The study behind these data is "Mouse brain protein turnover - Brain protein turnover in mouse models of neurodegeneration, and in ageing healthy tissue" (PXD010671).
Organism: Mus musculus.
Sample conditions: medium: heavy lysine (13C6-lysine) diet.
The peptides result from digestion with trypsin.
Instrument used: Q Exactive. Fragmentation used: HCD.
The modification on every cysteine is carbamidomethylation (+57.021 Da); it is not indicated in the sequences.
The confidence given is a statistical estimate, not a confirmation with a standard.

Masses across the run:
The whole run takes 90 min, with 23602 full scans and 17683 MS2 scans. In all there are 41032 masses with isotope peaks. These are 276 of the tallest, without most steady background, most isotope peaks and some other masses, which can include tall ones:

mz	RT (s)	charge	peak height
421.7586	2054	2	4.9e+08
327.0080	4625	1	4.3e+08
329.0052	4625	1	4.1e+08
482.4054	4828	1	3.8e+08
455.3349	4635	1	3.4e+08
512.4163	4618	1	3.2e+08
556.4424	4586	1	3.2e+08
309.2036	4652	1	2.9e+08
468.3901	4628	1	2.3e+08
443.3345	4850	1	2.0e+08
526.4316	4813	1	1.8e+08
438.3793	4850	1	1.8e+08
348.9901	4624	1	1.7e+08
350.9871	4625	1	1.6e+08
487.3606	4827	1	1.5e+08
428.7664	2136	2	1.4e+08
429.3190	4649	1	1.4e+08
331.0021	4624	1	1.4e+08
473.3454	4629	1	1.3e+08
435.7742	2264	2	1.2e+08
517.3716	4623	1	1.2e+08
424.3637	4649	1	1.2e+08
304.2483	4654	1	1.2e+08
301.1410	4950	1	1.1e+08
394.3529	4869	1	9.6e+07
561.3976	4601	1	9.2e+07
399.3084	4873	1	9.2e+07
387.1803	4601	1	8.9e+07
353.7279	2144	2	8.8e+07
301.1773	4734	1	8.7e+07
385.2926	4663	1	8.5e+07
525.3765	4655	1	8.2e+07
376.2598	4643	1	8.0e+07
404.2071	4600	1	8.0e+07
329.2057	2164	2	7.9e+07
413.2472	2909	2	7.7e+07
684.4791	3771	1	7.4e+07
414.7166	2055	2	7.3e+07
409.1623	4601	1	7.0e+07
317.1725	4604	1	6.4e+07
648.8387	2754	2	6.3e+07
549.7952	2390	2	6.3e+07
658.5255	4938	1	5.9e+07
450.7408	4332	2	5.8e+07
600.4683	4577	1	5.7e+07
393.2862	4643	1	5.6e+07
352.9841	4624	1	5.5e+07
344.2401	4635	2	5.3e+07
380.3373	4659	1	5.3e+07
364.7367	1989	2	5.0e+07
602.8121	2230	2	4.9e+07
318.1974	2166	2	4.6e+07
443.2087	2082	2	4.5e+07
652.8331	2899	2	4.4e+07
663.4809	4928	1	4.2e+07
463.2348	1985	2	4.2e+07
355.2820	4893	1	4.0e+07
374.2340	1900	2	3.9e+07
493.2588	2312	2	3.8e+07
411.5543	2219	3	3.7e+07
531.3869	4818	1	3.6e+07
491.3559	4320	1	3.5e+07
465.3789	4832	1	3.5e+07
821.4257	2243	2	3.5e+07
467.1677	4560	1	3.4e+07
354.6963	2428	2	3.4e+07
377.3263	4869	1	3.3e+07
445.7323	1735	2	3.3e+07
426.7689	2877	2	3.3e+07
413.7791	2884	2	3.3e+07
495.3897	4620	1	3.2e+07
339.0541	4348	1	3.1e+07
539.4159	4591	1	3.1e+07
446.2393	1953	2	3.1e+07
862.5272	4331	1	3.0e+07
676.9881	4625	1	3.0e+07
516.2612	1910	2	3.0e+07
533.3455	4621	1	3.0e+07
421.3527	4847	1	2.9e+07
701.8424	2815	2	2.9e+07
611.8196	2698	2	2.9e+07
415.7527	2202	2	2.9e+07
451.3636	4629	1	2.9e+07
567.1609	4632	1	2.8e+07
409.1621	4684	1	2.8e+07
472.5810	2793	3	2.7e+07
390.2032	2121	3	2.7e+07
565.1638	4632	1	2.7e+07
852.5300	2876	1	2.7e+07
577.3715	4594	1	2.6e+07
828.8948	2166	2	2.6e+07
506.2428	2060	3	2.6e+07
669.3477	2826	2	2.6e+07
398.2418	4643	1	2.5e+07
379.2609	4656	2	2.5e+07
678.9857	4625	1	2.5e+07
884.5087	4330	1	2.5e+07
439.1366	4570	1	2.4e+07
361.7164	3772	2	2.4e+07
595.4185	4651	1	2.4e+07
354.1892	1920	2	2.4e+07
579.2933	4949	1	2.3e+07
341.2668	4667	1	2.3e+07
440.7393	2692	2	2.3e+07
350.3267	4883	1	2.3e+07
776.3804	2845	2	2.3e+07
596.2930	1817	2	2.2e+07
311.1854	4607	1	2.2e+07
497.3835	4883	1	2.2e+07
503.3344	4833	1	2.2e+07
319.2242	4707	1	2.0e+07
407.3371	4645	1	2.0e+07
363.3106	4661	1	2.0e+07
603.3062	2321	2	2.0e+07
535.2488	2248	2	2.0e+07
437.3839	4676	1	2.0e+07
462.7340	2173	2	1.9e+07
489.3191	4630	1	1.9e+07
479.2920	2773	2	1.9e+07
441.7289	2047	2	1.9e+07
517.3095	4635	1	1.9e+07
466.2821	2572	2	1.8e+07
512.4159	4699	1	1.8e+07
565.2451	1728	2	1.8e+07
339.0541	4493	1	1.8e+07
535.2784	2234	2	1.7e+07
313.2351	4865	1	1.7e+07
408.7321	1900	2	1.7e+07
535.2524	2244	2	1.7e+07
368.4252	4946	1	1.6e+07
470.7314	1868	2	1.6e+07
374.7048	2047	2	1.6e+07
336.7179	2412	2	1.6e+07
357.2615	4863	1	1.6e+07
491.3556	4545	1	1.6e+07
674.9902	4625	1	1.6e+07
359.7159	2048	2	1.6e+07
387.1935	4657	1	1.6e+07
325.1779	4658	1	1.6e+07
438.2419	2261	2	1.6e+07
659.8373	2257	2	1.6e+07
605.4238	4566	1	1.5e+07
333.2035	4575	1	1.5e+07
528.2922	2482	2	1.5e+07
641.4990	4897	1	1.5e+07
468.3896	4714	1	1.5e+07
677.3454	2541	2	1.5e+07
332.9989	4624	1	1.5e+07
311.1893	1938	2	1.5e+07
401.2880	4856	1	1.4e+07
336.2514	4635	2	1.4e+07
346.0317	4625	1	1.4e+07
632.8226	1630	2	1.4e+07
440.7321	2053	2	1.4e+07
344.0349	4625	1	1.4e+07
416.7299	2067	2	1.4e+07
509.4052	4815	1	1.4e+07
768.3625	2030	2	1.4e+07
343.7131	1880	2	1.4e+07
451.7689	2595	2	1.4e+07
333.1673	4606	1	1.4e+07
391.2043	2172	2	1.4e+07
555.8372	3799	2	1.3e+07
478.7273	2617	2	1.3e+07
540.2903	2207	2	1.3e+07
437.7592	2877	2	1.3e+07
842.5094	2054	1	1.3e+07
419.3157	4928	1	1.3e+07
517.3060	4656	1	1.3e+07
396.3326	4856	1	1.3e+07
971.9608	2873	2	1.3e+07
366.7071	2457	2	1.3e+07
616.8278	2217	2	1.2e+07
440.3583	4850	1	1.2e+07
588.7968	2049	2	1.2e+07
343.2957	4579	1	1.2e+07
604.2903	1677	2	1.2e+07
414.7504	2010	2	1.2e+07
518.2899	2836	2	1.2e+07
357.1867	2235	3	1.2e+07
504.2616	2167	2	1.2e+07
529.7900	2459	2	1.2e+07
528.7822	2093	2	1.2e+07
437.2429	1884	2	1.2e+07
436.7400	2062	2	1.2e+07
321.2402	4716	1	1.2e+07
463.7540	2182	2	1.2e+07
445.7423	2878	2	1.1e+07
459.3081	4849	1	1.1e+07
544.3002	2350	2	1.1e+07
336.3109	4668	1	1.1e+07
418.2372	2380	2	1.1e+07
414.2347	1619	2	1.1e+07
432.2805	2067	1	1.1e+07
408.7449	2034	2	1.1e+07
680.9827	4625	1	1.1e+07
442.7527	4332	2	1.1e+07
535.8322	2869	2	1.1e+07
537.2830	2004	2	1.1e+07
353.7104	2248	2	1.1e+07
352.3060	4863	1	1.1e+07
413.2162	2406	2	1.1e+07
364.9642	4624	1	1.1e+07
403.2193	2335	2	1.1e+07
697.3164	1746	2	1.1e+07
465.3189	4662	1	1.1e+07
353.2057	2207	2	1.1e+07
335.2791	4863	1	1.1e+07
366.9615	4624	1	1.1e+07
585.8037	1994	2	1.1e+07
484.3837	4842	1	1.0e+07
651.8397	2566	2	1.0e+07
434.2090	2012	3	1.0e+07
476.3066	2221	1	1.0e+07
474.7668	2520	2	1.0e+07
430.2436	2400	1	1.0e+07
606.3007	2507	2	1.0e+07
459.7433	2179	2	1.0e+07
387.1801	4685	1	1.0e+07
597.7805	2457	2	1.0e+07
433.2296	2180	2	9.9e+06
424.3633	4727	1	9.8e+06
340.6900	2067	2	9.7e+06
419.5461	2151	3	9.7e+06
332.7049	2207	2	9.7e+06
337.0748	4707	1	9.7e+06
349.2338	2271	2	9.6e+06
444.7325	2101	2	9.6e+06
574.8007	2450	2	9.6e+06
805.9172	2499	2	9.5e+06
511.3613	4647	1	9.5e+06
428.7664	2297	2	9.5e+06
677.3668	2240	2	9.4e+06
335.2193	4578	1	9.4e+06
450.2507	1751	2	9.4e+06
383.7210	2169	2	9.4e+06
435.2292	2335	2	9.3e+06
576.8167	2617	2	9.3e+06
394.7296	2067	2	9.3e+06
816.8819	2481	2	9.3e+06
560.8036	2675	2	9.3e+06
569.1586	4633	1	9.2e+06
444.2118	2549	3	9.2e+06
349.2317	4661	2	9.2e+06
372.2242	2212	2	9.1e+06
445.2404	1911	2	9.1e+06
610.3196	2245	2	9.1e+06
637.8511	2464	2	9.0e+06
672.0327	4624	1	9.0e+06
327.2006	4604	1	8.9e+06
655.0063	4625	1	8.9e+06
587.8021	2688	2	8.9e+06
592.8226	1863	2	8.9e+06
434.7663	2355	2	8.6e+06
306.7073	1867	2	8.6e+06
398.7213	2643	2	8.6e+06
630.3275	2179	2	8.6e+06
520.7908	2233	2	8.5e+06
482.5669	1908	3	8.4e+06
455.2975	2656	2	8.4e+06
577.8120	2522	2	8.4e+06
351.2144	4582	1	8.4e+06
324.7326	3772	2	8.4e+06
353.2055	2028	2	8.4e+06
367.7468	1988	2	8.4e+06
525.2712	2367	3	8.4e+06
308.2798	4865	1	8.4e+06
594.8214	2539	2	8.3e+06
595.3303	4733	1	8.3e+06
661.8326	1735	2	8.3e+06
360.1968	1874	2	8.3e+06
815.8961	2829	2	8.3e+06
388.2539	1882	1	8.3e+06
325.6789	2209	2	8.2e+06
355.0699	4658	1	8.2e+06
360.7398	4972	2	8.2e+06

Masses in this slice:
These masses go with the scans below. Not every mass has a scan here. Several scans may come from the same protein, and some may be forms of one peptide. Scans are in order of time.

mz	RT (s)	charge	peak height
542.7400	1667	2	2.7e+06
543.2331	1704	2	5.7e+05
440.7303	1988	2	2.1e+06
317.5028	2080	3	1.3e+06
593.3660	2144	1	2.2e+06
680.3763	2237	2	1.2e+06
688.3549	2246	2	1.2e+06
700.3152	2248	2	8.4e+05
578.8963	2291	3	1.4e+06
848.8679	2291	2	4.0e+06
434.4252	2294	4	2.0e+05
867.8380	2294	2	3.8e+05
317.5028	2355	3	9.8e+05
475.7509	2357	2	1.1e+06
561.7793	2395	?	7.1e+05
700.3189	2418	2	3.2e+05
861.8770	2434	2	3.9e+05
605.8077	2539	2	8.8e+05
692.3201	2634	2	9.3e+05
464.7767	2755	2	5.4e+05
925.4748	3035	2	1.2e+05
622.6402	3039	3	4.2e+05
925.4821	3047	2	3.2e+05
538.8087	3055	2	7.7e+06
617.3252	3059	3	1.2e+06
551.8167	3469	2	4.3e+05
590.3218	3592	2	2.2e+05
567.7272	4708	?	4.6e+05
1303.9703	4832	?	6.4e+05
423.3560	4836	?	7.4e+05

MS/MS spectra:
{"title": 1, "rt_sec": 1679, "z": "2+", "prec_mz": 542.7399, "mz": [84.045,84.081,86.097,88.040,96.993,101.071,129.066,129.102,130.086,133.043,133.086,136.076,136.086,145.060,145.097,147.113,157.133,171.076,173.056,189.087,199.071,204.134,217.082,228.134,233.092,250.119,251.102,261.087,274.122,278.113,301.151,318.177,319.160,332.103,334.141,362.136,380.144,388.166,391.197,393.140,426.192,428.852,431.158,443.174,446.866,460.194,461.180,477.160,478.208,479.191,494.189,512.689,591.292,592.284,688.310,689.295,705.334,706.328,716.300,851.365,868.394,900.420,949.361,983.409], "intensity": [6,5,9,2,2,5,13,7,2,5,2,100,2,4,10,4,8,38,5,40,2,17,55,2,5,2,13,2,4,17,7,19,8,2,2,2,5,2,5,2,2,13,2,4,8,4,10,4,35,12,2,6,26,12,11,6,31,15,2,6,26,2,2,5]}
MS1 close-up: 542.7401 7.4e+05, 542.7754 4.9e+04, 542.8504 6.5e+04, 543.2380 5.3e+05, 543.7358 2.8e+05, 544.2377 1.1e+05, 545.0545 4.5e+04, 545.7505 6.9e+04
Explained peaks:
136.076 → imm Y
217.082 → b2
189.087 → a2
478.208 → y4
705.334 → y6
591.292 → y5
868.394 → y7
318.177 → y3
204.134 → y2
278.113 → int(YN)
688.310 → y6-17
461.180 → y4-17
86.097 → imm L/I
129.102 → y1-18
301.151 → y3-17
851.365 → y7-17
84.081 → imm K-17
391.197 → int(YNL)
133.043 → imm C(cam)
380.144 → b3
147.113 → y1
460.194 → y4-18
477.160 → b4-17
274.122 → int(LC)
332.103 → int(CNG)
388.166 → int(NLC)
494.189 → b4
393.140 → int(DYN)
228.134 → int(NL)
130.086 → y1-17
426.192 → y7-17^2+
199.071 → b2-18
362.136 → b3-18
250.119 → int(YN-28)
88.040 → imm D
Putative IDs:
- TDYNLCNGK: secure

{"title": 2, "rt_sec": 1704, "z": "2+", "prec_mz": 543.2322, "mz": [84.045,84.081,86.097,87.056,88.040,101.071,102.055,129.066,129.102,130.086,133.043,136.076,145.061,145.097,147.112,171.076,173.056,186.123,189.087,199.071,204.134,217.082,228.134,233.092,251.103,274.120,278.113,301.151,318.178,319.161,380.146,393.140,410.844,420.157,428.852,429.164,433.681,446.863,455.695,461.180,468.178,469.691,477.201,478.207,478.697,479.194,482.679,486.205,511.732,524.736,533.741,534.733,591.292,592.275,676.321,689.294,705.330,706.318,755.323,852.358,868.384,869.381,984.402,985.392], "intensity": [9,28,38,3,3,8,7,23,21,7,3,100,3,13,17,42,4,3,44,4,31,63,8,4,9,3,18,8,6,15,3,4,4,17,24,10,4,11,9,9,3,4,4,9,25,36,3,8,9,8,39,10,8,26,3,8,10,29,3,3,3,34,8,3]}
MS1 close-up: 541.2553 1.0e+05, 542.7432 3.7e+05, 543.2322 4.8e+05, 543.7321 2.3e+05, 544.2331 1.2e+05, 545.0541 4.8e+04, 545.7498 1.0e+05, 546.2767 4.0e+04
Against scan 1, this peptide measures about 0.98 Da heavier. Shared peaks include scan 1's b2, b3, y1 and y2. Shifted by that mass: that scan's y3 to 319.161, y4 to 479.194, y5 to 592.275, y6 to 706.318, y7 to 869.381.
Explained peaks:
136.076 → imm Y
217.082 → b2
189.087 → a2
86.097 → imm L/I
479.194 → y4
869.381 → y7
204.134 → y2
706.318 → y6
84.081 → imm K-17
592.275 → y5
129.102 → y1-18
278.113 → int(YN)
147.112 → y1
319.161 → y3
461.180 → y4-18
984.402 → y8
689.294 → y6-17
301.151 → y3-18
228.134 → int(NL)
130.086 → y1-17
173.056 → int(N[Deamidated]G)
199.071 → b2-18
393.140 → int(DYN)
88.040 → imm D
274.120 → int(LC)
186.123 → y2-18
87.056 → imm N
380.146 → b3
852.358 → y7-17
133.043 → imm C(cam)
145.061 → int(N[Deamidated]G-28)
Putative IDs:
- TDYNLCN[Deamidated]GK: probable

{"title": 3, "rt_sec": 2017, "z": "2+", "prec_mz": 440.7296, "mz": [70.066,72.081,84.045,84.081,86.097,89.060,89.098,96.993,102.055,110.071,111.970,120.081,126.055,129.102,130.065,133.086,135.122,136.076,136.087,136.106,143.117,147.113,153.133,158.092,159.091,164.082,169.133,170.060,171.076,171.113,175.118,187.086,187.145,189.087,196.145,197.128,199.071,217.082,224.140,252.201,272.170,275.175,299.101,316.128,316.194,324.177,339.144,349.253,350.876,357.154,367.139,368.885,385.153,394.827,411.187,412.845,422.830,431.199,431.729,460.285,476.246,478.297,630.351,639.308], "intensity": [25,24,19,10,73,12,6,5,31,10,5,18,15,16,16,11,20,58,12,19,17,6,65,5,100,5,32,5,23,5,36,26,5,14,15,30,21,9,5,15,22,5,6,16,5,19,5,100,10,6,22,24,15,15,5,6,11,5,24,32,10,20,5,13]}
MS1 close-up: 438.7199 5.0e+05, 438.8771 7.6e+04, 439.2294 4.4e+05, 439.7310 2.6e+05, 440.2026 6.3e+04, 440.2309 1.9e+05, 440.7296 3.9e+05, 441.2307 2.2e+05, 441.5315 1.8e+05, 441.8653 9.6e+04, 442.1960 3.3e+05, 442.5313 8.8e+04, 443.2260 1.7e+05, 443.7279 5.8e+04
Explained peaks:
159.091 → imm W
349.253 → y3
153.133 → y1
460.285 → y4-18
169.133 → int(PV-28)
102.055 → a1
197.128 → int(PV)
70.066 → imm P
72.081 → imm V
199.071 → b2-18
478.297 → y4
135.122 → y1-18
324.177 → y5-17^2+
84.045 → imm E-18
136.106 → y1-17
316.128 → int(WE)
252.201 → y2
385.153 → b3-18
189.087 → a2
217.082 → b2
Putative IDs:
- ESWEPVK[Label:13C(6)]: secure

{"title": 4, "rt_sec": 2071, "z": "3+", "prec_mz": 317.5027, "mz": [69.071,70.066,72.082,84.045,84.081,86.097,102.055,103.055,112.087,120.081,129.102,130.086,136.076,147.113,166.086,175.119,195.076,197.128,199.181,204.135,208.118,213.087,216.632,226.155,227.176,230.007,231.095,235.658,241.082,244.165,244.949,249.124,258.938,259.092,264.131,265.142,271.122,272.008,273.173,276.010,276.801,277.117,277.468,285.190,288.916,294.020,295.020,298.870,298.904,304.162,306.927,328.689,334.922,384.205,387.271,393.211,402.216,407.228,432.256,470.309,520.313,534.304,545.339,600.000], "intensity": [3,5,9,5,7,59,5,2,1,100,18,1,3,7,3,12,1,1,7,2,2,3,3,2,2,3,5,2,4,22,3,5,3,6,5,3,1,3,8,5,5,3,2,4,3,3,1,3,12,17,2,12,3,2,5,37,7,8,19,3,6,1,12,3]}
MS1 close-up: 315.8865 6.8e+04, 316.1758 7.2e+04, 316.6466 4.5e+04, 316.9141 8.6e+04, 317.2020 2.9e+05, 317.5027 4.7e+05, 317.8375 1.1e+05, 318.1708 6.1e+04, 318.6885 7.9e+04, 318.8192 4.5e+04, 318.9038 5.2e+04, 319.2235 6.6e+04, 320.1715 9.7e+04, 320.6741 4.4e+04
Explained peaks:
120.081 → imm F
86.097 → imm L/I
393.211 → y6-18^2+
432.256 → y3
304.162 → y2
175.119 → y1
545.339 → y4
328.689 → y5-18^2+
273.173 → y4^2+
84.081 → imm K-17
402.216 → y6^2+
259.092 → int(EE)
84.045 → imm E-18
102.055 → imm E
249.124 → a2
231.095 → int(EE-28)
241.082 → int(EE-18)
216.632 → y3^2+
277.117 → b2
208.118 → y3-17^2+
112.087 → imm R-17
Putative IDs:
- FEEIKER: secure

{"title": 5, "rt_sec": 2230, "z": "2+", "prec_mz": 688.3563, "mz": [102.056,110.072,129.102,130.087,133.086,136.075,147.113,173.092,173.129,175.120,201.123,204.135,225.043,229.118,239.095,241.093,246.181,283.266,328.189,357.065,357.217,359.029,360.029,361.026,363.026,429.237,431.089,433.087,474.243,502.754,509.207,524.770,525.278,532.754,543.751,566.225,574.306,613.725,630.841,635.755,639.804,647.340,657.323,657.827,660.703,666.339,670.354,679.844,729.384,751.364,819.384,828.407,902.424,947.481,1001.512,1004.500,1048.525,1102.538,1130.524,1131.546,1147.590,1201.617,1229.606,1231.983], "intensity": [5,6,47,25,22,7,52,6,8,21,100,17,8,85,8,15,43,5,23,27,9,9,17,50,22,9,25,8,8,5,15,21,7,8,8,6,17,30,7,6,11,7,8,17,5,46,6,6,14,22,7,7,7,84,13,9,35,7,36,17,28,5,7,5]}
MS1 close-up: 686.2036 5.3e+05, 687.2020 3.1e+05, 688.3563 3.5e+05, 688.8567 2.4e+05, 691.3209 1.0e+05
Explained peaks:
201.123 → a2
229.118 → b2
947.481 → y8
147.113 → y1
129.102 → y1-18
246.181 → y2
1130.524 → b10
1048.525 → y9
1147.590 → y10
130.087 → y1-17
328.189 → b3
751.364 → y6
524.770 → y9^2+
574.306 → y10^2+
357.217 → y3-18
429.237 → b4
474.243 → y8^2+
1102.538 → a10
1229.606 → b11
630.841 → y11^2+
679.844 → precursor-17^2+
102.056 → imm E
Putative IDs:
- DIVTPVPQEEVK plus a sodium ion in place of a proton (+21.982 Da), site not determined: probable

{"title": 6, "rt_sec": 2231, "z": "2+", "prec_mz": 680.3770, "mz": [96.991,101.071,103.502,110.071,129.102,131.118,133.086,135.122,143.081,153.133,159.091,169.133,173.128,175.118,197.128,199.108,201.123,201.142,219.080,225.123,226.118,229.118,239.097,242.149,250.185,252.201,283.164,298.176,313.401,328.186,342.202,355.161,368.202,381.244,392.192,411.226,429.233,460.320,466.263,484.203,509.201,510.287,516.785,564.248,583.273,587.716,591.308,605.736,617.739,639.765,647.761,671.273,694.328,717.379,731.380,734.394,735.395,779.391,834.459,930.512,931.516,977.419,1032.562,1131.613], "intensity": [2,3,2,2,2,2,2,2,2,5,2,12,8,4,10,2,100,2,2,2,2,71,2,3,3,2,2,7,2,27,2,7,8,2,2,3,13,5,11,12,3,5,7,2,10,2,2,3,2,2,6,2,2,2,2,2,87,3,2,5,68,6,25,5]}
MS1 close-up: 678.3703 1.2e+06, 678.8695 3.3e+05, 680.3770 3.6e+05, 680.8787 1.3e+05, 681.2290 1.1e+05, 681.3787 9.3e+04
Relative to scan 5, this peptide measures about 15.96 Da lighter. Recurring here: that scan's b2, b3 and b4. Moved by the same mass, divided by the ion's charge: that scan's y6 to 735.395, y8 to 931.516, y8^2+ to 466.263, y9 to 1032.562, y9^2+ to 516.785.
Explained peaks:
201.123 → a2
735.395 → y6
229.118 → b2
931.516 → y8
328.186 → b3
1032.562 → y9
429.233 → b4
169.133 → int(PV-28)
484.203 → int(PQEE)
466.263 → y8^2+
197.128 → int(PV)
583.273 → int(PQEEV)
368.202 → y6^2+
298.176 → int(VTP)
516.785 → y9^2+
355.161 → int(PQE)
153.133 → y1
510.287 → y4
411.226 → b4-18
101.071 → imm Q
226.118 → int(PQ)
199.108 → int(TP)
135.122 → y1-18
252.201 → y2
834.459 → y7
717.379 → y6-18
381.244 → y3
Putative IDs:
- DIVTPVPQEEVK[Label:13C(6)]: secure

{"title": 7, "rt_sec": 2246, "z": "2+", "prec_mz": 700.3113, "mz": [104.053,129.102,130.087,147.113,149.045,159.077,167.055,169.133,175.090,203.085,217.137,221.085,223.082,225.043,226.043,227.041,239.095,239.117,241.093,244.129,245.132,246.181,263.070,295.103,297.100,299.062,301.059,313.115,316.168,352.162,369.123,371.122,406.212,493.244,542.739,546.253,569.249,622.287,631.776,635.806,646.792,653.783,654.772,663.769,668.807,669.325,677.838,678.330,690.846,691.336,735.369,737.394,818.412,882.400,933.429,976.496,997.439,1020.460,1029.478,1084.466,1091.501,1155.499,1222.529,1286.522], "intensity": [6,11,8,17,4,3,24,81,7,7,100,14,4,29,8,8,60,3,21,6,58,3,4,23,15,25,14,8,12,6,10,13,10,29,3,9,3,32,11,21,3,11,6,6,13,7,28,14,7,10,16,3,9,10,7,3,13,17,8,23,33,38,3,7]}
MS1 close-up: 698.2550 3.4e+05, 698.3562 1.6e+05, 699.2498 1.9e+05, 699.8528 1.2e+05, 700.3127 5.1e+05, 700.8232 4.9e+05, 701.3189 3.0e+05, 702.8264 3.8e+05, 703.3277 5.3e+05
Explained peaks:
217.137 → a2
245.132 → b2
1155.499 → y10
1091.501 → y10-64
622.287 → y5
493.244 → y4
1084.466 → y9
147.113 → y1
1020.460 → y9-64
735.369 → y6
997.439 → y8
316.168 → b3
129.102 → y1-18
406.212 → y3
882.400 → y7
818.412 → y7-64
130.087 → y1-17
933.429 → y8-64
104.053 → imm M
542.739 → y9^2+
569.249 → y10-18^2+
246.181 → y2
Putative IDs:
- LMASDM[Oxidation]IESCVK: probable

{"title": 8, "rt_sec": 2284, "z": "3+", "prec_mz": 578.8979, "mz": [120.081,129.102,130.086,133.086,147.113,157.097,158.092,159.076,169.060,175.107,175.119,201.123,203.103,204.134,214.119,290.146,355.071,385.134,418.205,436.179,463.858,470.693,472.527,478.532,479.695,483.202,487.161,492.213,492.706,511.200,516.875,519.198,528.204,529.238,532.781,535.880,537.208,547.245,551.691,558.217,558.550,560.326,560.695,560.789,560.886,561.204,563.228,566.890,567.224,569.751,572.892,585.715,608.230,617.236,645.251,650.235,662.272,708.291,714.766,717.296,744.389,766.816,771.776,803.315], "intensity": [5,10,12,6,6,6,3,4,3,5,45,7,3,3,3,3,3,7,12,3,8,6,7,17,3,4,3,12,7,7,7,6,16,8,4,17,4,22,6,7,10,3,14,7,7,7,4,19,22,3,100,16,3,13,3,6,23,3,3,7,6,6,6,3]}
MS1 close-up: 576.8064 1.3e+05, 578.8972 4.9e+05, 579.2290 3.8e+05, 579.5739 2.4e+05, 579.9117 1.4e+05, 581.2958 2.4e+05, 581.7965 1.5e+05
Explained peaks:
572.892 → precursor-18^3+
175.119 → y1
662.272 → y5
547.245 → y4
478.532 → y12^3+
535.880 → y14^3+
560.695 → y9^2+
617.236 → y10^2+
418.205 → y3
529.238 → y4-18
201.123 → int(TV)
516.875 → y13^3+
717.296 → y12^2+
385.134 → b4-18
551.691 → y9-18^2+
120.081 → imm F
159.076 → a2
803.315 → y14^2+
290.146 → y2
158.092 → y1-17
608.230 → y10-18^2+
487.161 → y8^2+
169.060 → b2-18
645.251 → y5-17
708.291 → y12-18^2+
Putative IDs:
- EGDTVIFASDDEQDR + a calcium ion in place of two protons (+37.947 Da) (site open): probable

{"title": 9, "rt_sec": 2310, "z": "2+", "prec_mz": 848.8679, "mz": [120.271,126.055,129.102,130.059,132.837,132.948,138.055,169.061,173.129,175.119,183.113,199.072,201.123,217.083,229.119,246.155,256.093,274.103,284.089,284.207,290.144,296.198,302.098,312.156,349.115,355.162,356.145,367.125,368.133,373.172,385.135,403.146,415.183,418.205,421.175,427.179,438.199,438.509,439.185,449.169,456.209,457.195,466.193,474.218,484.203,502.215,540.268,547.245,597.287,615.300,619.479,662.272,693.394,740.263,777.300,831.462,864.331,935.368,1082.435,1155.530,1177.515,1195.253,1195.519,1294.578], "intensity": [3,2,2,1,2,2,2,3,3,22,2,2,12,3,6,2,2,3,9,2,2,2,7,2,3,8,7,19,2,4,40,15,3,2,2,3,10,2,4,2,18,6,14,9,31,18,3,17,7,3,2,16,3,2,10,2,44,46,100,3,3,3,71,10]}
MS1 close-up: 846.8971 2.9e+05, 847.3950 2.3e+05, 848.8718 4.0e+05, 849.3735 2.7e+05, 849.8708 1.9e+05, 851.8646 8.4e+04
Relative to scan 8, the neutral mass is about 37.95 Da lighter. The peaks in common include that scan's y1, y2, y3, y4 and y5.
Explained peaks:
1082.435 → y9
1195.519 → y10
935.368 → y8
864.331 → y7
385.135 → b4-18
484.203 → b5-18
175.119 → y1
502.215 → b5
547.245 → y4
662.272 → y5
403.146 → b4
201.123 → int(TV)
1294.578 → y11
777.300 → y6
474.218 → a5
284.089 → b3-18
597.287 → b6-18
302.098 → b3
373.172 → int(GDTV)
173.129 → int(TV-28)
169.061 → b2-18
217.083 → int(DT)
274.103 → a3
1177.515 → y10-18
615.300 → b6
199.072 → int(DT-18)
418.205 → y3
290.144 → y2
183.113 → int(TV-18)
Putative IDs:
- EGDTVIFASDDEQDR: secure

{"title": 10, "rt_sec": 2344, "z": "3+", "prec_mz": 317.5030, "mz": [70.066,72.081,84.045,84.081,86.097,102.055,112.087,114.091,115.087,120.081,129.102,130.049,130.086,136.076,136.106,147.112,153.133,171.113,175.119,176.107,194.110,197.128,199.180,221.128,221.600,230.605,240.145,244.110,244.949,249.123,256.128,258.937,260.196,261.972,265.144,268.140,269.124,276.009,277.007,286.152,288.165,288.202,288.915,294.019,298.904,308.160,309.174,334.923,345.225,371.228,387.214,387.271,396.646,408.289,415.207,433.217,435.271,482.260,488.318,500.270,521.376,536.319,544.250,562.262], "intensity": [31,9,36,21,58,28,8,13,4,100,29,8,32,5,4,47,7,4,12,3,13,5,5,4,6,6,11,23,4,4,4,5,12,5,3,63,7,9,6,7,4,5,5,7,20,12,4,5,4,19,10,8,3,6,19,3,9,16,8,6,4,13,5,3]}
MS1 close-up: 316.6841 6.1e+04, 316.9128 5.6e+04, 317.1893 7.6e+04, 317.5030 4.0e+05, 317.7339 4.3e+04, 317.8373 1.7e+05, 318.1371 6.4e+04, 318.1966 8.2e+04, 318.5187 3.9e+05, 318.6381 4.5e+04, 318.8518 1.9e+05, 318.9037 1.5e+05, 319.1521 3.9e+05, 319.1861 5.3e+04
Explained peaks:
120.081 → imm F
268.140 → b2-18
86.097 → imm L/I
147.112 → y1
84.045 → imm E-18
130.086 → y1-17
129.102 → y1-18
102.055 → a1
84.081 → imm K-17
371.228 → y3-18
415.207 → b3-18
260.196 → y2
112.087 → imm R-17
286.152 → b2
269.124 → b2-17
500.270 → y4-18
544.250 → b4-18
562.262 → b4
433.217 → b3
Putative IDs:
- ERFEEIK: secure

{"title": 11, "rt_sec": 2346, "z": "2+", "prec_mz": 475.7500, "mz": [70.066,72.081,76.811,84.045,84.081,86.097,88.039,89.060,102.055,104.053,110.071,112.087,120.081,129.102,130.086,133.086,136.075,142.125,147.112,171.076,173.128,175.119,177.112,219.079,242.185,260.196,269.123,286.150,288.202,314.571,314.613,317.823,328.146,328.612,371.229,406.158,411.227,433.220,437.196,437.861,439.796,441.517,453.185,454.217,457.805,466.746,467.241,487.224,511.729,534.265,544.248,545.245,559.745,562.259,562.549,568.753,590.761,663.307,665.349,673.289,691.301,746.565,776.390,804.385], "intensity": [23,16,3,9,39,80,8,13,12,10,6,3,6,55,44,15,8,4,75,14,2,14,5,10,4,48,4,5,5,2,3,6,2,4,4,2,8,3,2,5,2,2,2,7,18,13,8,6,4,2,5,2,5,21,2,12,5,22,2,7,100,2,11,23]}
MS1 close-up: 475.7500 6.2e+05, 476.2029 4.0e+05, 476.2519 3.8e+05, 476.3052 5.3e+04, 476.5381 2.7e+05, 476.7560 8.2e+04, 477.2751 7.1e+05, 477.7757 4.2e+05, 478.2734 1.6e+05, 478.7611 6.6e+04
Same neutral mass as scan 10, at another charge and at about the same time. The peaks in common include that scan's b2, b3, b4, y1 and y2.
Explained peaks:
691.301 → b5
86.097 → imm L/I
147.112 → y1
129.102 → y1-18
260.196 → y2
130.086 → y1-17
84.081 → imm K-17
804.385 → b6
663.307 → a5
562.259 → b4
466.746 → precursor-18^2+
102.055 → a1
776.390 → a6
84.045 → imm E-18
411.227 → y6^2+
673.289 → b5-18
120.081 → imm F
286.150 → b2
544.248 → b4-18
371.229 → y3-18
269.123 → b2-17
242.185 → y2-18
112.087 → imm R-17
433.220 → b3
534.265 → a4
665.349 → y5
406.158 → int(FEE)
Putative IDs:
- ERFEEIK: secure

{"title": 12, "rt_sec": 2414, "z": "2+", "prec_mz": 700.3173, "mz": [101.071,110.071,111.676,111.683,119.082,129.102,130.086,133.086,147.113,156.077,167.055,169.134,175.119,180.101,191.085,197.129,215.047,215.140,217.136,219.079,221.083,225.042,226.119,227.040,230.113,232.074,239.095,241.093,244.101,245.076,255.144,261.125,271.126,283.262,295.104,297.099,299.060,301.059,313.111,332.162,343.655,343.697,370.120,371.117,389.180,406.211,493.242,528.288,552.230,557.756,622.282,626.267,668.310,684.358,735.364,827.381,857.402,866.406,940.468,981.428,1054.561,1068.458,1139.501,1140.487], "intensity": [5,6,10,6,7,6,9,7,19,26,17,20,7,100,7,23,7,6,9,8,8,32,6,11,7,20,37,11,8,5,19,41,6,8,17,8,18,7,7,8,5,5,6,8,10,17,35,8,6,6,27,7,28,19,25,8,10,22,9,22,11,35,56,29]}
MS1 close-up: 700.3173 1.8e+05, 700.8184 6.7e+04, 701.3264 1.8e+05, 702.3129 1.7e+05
The same precursor as scan 7, but 3 min later. A modification may sit on another residue here, which would move the fragments between the two sites. Recurring here: scan 7's y1, y3, y4, y5 and y6.
Explained peaks:
1139.501 → y10
261.125 → b2
493.242 → y4
1068.458 → y9
668.310 → precursor-64^2+
622.282 → y5
735.364 → y6
197.129 → b2-64
866.406 → y7
981.428 → y8
147.113 → y1
406.211 → y3
389.180 → y3-17
130.086 → y1-17
332.162 → b3
129.102 → y1-18
Putative IDs:
- LM[Oxidation]ASDMIESCVK: secure

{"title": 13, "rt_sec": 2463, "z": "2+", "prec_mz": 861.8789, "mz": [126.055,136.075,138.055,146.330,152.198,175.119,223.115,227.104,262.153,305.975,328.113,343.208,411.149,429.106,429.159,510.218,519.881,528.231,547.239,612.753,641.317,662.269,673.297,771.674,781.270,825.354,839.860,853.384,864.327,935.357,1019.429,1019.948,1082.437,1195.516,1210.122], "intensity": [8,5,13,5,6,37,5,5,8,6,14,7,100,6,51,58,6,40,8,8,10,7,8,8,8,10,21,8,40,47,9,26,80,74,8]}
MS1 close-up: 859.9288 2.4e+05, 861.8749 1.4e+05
Relative to scan 9, this peptide measures about 26.02 Da heavier. Shared peaks include that scan's y1, y4, y5, y7, y8, y9 and y10. Moved by the same mass: scan 9's b3 to 328.113, b4 to 429.159, b5 to 528.231, b6 to 641.317.
Explained peaks:
411.149 → b4-18
1082.437 → y9
1195.516 → y10
510.218 → b5-18
429.159 → b4
935.357 → y8
528.231 → b5
864.327 → y7
175.119 → y1
328.113 → b3
641.317 → b6
547.239 → y4
662.269 → y5
Putative IDs:
- [Delta:H(2)C(2)]-EGDTVIFASDDEQDR: probable

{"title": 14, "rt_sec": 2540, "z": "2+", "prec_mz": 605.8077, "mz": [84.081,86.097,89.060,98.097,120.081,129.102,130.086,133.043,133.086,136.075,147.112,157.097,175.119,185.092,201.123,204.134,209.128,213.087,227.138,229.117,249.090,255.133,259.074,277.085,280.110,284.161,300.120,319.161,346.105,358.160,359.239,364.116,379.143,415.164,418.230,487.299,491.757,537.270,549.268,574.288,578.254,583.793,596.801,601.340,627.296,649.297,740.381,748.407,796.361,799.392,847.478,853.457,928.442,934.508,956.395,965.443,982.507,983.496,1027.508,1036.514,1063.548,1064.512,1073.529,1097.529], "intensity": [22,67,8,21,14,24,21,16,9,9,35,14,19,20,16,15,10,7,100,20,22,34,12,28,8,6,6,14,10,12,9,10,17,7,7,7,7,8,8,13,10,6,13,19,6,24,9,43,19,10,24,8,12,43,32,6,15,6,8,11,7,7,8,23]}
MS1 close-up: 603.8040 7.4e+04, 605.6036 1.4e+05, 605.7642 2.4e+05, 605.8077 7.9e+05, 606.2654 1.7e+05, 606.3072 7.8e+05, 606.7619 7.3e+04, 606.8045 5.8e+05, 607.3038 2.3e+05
Explained peaks:
86.097 → imm L/I
147.112 → y1
129.102 → y1-18
1097.529 → y9
84.081 → imm K-17
130.086 → y1-17
229.117 → b2
201.123 → a2
982.507 → y8
596.801 → precursor-18^2+
358.160 → b3
1036.514 → a9
740.381 → y6
853.457 → y7
549.268 → y9^2+
1064.512 → b9
491.757 → y8^2+
418.230 → y7-18^2+
965.443 → b8
627.296 → y5
Putative IDs:
- IDELIEETVK + a sodium ion in place of a proton (+21.982 Da) (site open): probable

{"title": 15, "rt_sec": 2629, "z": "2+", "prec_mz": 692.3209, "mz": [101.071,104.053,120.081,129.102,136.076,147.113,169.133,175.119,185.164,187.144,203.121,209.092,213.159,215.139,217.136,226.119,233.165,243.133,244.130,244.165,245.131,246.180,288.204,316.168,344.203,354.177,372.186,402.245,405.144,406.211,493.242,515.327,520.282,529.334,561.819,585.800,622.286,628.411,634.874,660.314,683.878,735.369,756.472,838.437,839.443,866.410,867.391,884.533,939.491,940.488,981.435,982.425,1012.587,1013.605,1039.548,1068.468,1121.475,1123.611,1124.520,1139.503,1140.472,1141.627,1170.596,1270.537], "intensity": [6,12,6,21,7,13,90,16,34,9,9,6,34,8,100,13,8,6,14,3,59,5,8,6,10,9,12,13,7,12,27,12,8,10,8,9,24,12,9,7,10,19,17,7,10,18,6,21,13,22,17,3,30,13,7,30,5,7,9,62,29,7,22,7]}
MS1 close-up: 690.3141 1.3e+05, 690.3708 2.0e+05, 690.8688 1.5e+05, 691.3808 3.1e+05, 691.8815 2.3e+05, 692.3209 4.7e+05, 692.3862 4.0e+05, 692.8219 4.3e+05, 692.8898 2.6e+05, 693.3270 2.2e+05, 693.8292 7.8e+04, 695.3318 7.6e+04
Relative to scan 7, this peptide measures about 15.98 Da lighter. The peaks in common include scan 7's b2, b3, y1, y2, y3, y4, y5 and y6. Shifted by that mass: scan 7's y7 to 866.410, y9 to 1068.468, y10 to 1139.503.
Explained peaks:
217.136 → a2
1139.503 → y10
245.131 → b2
1068.468 → y9
493.242 → y4
622.286 → y5
129.102 → y1-18
735.369 → y6
866.410 → y7
981.435 → y8
147.113 → y1
104.053 → imm M
406.211 → y3
405.144 → int(MASD)
1270.537 → y11
316.168 → b3
246.180 → y2
Putative IDs:
- LMASDMIESCVK: secure
Likely co-fragmented peptide: DKQQQQLLNLR, 2+, precursor 692.39. Ions: y1 175.119, b2 244.130, y2 288.204, b3 372.186, y3 402.245, y4 515.327, y5 628.411, y6 756.472, y7 884.533, y8 1012.587

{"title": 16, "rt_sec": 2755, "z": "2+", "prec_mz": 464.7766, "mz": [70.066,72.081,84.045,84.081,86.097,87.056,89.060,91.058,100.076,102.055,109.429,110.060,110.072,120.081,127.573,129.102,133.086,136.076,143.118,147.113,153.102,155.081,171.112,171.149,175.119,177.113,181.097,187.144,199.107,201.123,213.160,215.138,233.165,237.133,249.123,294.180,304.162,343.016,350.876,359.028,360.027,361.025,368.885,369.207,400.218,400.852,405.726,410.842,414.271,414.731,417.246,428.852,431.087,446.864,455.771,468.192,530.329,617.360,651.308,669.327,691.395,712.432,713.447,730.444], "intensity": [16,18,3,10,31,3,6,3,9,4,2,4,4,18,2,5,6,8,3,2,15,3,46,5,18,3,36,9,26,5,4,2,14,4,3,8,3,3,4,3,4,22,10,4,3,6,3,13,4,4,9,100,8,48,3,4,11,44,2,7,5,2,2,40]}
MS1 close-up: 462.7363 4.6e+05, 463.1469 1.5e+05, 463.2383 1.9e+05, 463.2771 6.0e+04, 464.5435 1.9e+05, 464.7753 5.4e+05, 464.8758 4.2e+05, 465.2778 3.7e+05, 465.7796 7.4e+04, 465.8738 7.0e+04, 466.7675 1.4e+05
Explained peaks:
171.112 → a2
617.360 → y5
730.444 → y6
181.097 → b2-18
86.097 → imm L/I
199.107 → b2
175.119 → y1
70.066 → a1
530.329 → y4
417.246 → y3
187.144 → int(TL-28)
294.180 → b3-18
201.123 → int(LS)
102.055 → imm E
455.771 → precursor-18^2+
400.218 → y3-17
84.045 → imm E-18
304.162 → y2
215.138 → int(TL)
712.432 → y6-18
Putative IDs:
- [Delta:H(2)C(2)]-ATLSLLER: favoured

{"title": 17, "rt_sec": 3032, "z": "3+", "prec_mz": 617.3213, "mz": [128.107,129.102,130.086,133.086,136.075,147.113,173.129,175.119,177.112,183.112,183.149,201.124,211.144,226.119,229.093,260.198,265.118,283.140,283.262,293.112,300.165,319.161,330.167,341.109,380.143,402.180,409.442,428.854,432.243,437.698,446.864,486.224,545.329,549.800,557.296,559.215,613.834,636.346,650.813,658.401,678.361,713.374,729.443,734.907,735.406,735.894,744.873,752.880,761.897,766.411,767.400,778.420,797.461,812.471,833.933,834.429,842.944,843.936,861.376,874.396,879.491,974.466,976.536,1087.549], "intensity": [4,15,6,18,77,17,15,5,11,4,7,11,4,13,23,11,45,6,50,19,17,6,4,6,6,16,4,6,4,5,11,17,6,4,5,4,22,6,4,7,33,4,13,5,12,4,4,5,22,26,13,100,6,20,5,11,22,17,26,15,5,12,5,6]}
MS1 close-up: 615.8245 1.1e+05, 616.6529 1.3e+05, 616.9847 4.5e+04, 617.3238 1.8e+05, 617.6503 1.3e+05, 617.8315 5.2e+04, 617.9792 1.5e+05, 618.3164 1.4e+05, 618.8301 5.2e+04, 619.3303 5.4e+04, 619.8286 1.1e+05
Explained peaks:
766.411 → y7
229.093 → b3
761.897 → y14^2+
147.113 → y1
129.102 → y1-18
874.396 → b9
260.198 → y2
130.086 → y1-17
976.536 → y9
879.491 → y8
752.880 → y14-18^2+
713.374 → y13^2+
Putative IDs:
- GGNVPQLDAPISQFSGLK plus a sodium ion in place of a proton (+21.982 Da), site not determined: uncertain

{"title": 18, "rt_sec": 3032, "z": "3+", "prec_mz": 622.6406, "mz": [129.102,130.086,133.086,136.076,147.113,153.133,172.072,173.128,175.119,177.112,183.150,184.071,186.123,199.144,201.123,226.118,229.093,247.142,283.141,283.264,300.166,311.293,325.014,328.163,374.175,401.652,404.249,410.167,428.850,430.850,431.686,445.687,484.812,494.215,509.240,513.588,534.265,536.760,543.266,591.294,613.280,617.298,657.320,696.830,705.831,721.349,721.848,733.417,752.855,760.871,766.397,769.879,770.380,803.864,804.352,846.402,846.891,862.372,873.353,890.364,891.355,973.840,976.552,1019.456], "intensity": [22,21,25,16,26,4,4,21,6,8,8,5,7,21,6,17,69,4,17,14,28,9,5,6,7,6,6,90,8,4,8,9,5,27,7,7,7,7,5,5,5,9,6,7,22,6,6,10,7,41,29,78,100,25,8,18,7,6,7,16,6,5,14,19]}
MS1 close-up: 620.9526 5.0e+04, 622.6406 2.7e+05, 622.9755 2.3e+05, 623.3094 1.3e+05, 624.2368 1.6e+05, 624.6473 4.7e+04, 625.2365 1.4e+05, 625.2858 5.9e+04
Explained peaks:
770.380 → y14^2+ 13C
769.879 → y14^2+
229.093 → b3
760.871 → y14-18^2+
766.397 → y7
300.166 → a4
147.113 → y1
129.102 → y1-18
130.086 → y1-17
890.364 → b9
976.552 → y9
873.353 → b9-17
657.320 → y12^2+
721.848 → y13^2+ 13C
721.349 → y13^2+
328.163 → b4
862.372 → a9
404.249 → y4
Putative IDs:
- GGNVPQLDAPISQFSGLK and a calcium ion in place of two protons (+37.947 Da), position not fixed by the fragments: uncertain

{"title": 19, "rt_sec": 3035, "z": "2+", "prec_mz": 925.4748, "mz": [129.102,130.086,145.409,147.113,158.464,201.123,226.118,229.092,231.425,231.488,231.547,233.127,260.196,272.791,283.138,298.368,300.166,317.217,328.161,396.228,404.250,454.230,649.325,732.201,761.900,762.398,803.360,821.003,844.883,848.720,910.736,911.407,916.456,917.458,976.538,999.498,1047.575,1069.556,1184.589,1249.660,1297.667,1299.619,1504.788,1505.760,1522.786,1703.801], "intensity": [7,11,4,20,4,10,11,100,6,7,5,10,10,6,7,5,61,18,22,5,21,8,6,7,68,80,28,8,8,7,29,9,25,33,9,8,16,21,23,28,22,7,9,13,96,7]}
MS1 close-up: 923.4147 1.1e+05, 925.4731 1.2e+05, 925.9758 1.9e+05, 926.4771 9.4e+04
Explained peaks:
229.092 → b3
1522.786 → y14
762.398 → y14^2+ 13C
761.900 → y14^2+
300.166 → a4
803.360 → b8
916.456 → precursor-18^2+
1184.589 → y11
328.161 → b4
1297.667 → y12
404.250 → y4
147.113 → y1
317.217 → y3
1047.575 → y10
1505.760 → y14-17
226.118 → int(PQ)
130.086 → y1-17
260.196 → y2
201.123 → int(IS)
1504.788 → y14-18
976.538 → y9
1299.619 → b13
129.102 → y1-18
649.325 → b7-17
Putative IDs:
- GGNVPQLDAPISQFSGLK and a sodium ion in place of a proton (+21.982 Da), position not fixed by the fragments: probable

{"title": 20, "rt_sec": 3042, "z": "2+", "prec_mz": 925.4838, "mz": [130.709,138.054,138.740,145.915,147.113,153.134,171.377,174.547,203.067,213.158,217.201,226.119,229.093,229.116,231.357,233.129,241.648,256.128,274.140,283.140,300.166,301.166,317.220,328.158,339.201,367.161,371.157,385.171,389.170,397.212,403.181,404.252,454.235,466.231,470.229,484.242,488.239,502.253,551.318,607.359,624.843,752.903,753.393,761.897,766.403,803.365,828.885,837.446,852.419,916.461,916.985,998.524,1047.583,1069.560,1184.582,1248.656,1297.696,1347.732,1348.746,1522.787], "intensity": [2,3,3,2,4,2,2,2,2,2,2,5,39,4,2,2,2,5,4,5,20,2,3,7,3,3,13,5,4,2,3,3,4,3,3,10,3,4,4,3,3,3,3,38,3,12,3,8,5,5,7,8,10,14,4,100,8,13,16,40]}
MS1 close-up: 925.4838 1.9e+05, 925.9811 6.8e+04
The same precursor as scan 19 and at about the same time. Shared peaks include scan 19's y1, y3, y4, y10, y11, y12, y14 and y14^2+.
Explained peaks:
1522.787 → y14
229.093 → b3
761.897 → y14^2+
300.166 → a4
803.365 → b8
1047.583 → y10
1297.696 → y12
328.158 → b4
916.461 → precursor-18^2+
147.113 → y1
551.318 → y5
1184.582 → y11
752.903 → y14-18^2+
404.252 → y4
753.393 → y14-17^2+
766.403 → y7
339.201 → int(PQL)
317.220 → y3
Putative IDs:
- GGNVPQLDAPISQFSGLK with a sodium ion in place of a proton (+21.982 Da); the site is not settled: probable

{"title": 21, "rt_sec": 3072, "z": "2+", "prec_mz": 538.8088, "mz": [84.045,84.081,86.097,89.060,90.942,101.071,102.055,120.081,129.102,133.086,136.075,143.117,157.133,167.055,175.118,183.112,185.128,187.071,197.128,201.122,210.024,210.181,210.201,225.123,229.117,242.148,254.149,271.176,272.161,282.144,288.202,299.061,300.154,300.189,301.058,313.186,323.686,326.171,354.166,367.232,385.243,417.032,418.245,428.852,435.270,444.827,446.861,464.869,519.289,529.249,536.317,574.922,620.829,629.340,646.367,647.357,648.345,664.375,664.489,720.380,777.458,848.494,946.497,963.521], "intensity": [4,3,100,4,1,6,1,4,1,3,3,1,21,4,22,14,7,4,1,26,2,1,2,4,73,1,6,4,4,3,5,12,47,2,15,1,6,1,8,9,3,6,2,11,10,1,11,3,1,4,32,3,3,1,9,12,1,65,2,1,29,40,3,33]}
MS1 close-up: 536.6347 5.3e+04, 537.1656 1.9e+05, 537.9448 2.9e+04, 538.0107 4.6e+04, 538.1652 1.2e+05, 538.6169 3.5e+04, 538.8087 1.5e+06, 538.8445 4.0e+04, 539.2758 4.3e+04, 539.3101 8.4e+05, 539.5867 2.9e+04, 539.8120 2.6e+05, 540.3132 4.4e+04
Explained peaks:
86.097 → imm L/I
229.117 → b2
664.375 → y5
300.154 → b3
848.494 → y7
963.521 → y8
536.317 → y4
777.458 → y6
201.122 → a2
175.118 → y1
157.133 → int(AL-28)
435.270 → y3
646.367 → y5-18
185.128 → int(AL)
101.071 → imm Q
323.686 → y5-18^2+
288.202 → y2
84.045 → imm Q-17
187.071 → int(DA)
271.176 → y2-17
272.161 → a3
120.081 → imm F
946.497 → y8-17
282.144 → b3-18
418.245 → y3-17
519.289 → y4-17
242.148 → int(LQ)
313.186 → int(ALQ)
Putative IDs:
- LDALQTFIR: secure

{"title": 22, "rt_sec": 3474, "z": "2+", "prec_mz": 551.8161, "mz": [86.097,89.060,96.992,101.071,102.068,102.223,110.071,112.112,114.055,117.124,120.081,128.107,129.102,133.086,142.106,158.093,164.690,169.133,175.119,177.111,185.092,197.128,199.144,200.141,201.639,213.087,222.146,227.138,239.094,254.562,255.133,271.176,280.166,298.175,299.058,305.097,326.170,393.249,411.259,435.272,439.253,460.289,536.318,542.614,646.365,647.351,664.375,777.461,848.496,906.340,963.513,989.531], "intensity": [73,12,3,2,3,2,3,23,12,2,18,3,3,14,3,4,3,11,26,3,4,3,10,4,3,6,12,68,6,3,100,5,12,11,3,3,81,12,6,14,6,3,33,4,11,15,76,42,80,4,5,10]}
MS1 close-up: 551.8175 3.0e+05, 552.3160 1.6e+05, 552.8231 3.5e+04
Relative to scan 21, this peptide measures about 26.01 Da heavier. The peaks in common include that scan's y1, y3, y4, y5, y6 and y7. Shifted by that mass: scan 21's b2 to 255.133, b3 to 326.170.
Explained peaks:
255.133 → b2
326.170 → b3
848.496 → y7
664.375 → y5
86.097 → imm L/I
227.138 → a2
777.461 → y6
536.318 → y4
175.119 → y1
112.112 → a1
120.081 → imm F
647.351 → y5-17
435.272 → y3
646.365 → y5-18
298.175 → a3
411.259 → a4
439.253 → b4
271.176 → y2-17
158.093 → y1-17
101.071 → imm Q
Putative IDs:
- [Delta:H(2)C(2)]-LDALQTFIR: probable

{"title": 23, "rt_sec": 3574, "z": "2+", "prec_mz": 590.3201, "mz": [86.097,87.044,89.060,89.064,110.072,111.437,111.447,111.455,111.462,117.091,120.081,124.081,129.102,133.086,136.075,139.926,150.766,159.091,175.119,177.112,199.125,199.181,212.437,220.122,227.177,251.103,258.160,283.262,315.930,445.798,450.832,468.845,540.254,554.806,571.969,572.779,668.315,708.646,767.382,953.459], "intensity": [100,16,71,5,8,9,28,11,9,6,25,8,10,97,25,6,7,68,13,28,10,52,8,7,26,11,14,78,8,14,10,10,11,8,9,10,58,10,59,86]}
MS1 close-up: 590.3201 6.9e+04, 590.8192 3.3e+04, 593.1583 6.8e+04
Explained peaks:
86.097 → imm L/I
953.459 → y7
159.091 → imm W
767.382 → y6
668.315 → y5
199.181 → a2
227.177 → b2
136.075 → imm Y
175.119 → y1
540.254 → y4
Putative IDs:
- ILWVQAMYR: secure

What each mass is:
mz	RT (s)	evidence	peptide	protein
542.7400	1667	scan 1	TDYNLCNGK	Cadps
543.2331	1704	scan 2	TDYNLCN[Deamidated]GK	Cadps
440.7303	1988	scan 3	ESWEPVK[Label:13C(6)]	Cadps
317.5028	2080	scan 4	FEEIKER	Cadps
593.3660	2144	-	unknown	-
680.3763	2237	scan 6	DIVTPVPQEEVK[Label:13C(6)]	Cadps
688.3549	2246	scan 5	DIVTPVPQEEVK plus a sodium ion in place of a proton (+21.982 Da), site not determined	Cadps
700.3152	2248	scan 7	LMASDM[Oxidation]IESCVK	Cadps
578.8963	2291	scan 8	EGDTVIFASDDEQDR with a calcium ion in place of two protons (+37.947 Da); the site is not settled	Cadps (or a close relative)
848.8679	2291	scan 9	EGDTVIFASDDEQDR	Cadps (or a close relative)
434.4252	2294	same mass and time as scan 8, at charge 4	EGDTVIFASDDEQDR + a calcium ion in place of two protons (+37.947 Da) (site open)	Cadps (or a close relative)
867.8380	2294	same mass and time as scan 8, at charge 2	EGDTVIFASDDEQDR with a calcium ion in place of two protons (+37.947 Da) (unlocalised)	Cadps (or a close relative)
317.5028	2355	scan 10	ERFEEIK	Cadps (or a close relative)
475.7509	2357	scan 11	ERFEEIK	Cadps (or a close relative)
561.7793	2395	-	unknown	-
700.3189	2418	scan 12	LM[Oxidation]ASDMIESCVK	Cadps
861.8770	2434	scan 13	[Delta:H(2)C(2)]-EGDTVIFASDDEQDR	Cadps (or a close relative)
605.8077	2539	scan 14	IDELIEETVK, carrying a sodium ion in place of a proton (+21.982 Da) at an undetermined site	Cadps
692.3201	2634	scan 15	LMASDMIESCVK	Cadps
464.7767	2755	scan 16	[Delta:H(2)C(2)]-ATLSLLER (uncertain)	Cadps (or a close relative), if the peptide is right
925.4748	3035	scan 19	GGNVPQLDAPISQFSGLK and a sodium ion in place of a proton (+21.982 Da), position not fixed by the fragments	Cadps
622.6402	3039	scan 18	GGNVPQLDAPISQFSGLK plus a calcium ion in place of two protons (+37.947 Da), site not determined (only a guess)	Cadps, if the peptide is right
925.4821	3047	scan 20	GGNVPQLDAPISQFSGLK + a sodium ion in place of a proton (+21.982 Da) (site open)	Cadps
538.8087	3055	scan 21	LDALQTFIR	Cadps
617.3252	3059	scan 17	GGNVPQLDAPISQFSGLK, carrying a sodium ion in place of a proton (+21.982 Da) at an undetermined site (only a guess)	Cadps, if the peptide is right
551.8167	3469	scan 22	[Delta:H(2)C(2)]-LDALQTFIR	Cadps
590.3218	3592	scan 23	ILWVQAMYR	Cadps (or a close relative)
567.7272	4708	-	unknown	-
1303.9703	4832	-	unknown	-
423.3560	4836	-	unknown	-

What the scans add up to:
- Scans 1, 2, 3, 4, 5, 6, 7, 8, 9, 10, 11, 12, 13, 14, 15, 19, 20, 21, 22 and 23: 11 peptides of Calcium-dependent secretion activator 1 (Cadps, Q80TJ1). These scans cover residues 596-619, 640-657, 779-787, 826-837, 962-970, 1005-1011, 1073-1081, 1100-1111 and 1168-1177 of its 1355 residues. 3 of the peptides could also come from a close relative. Scans 16, 17 and 18 may belong here too.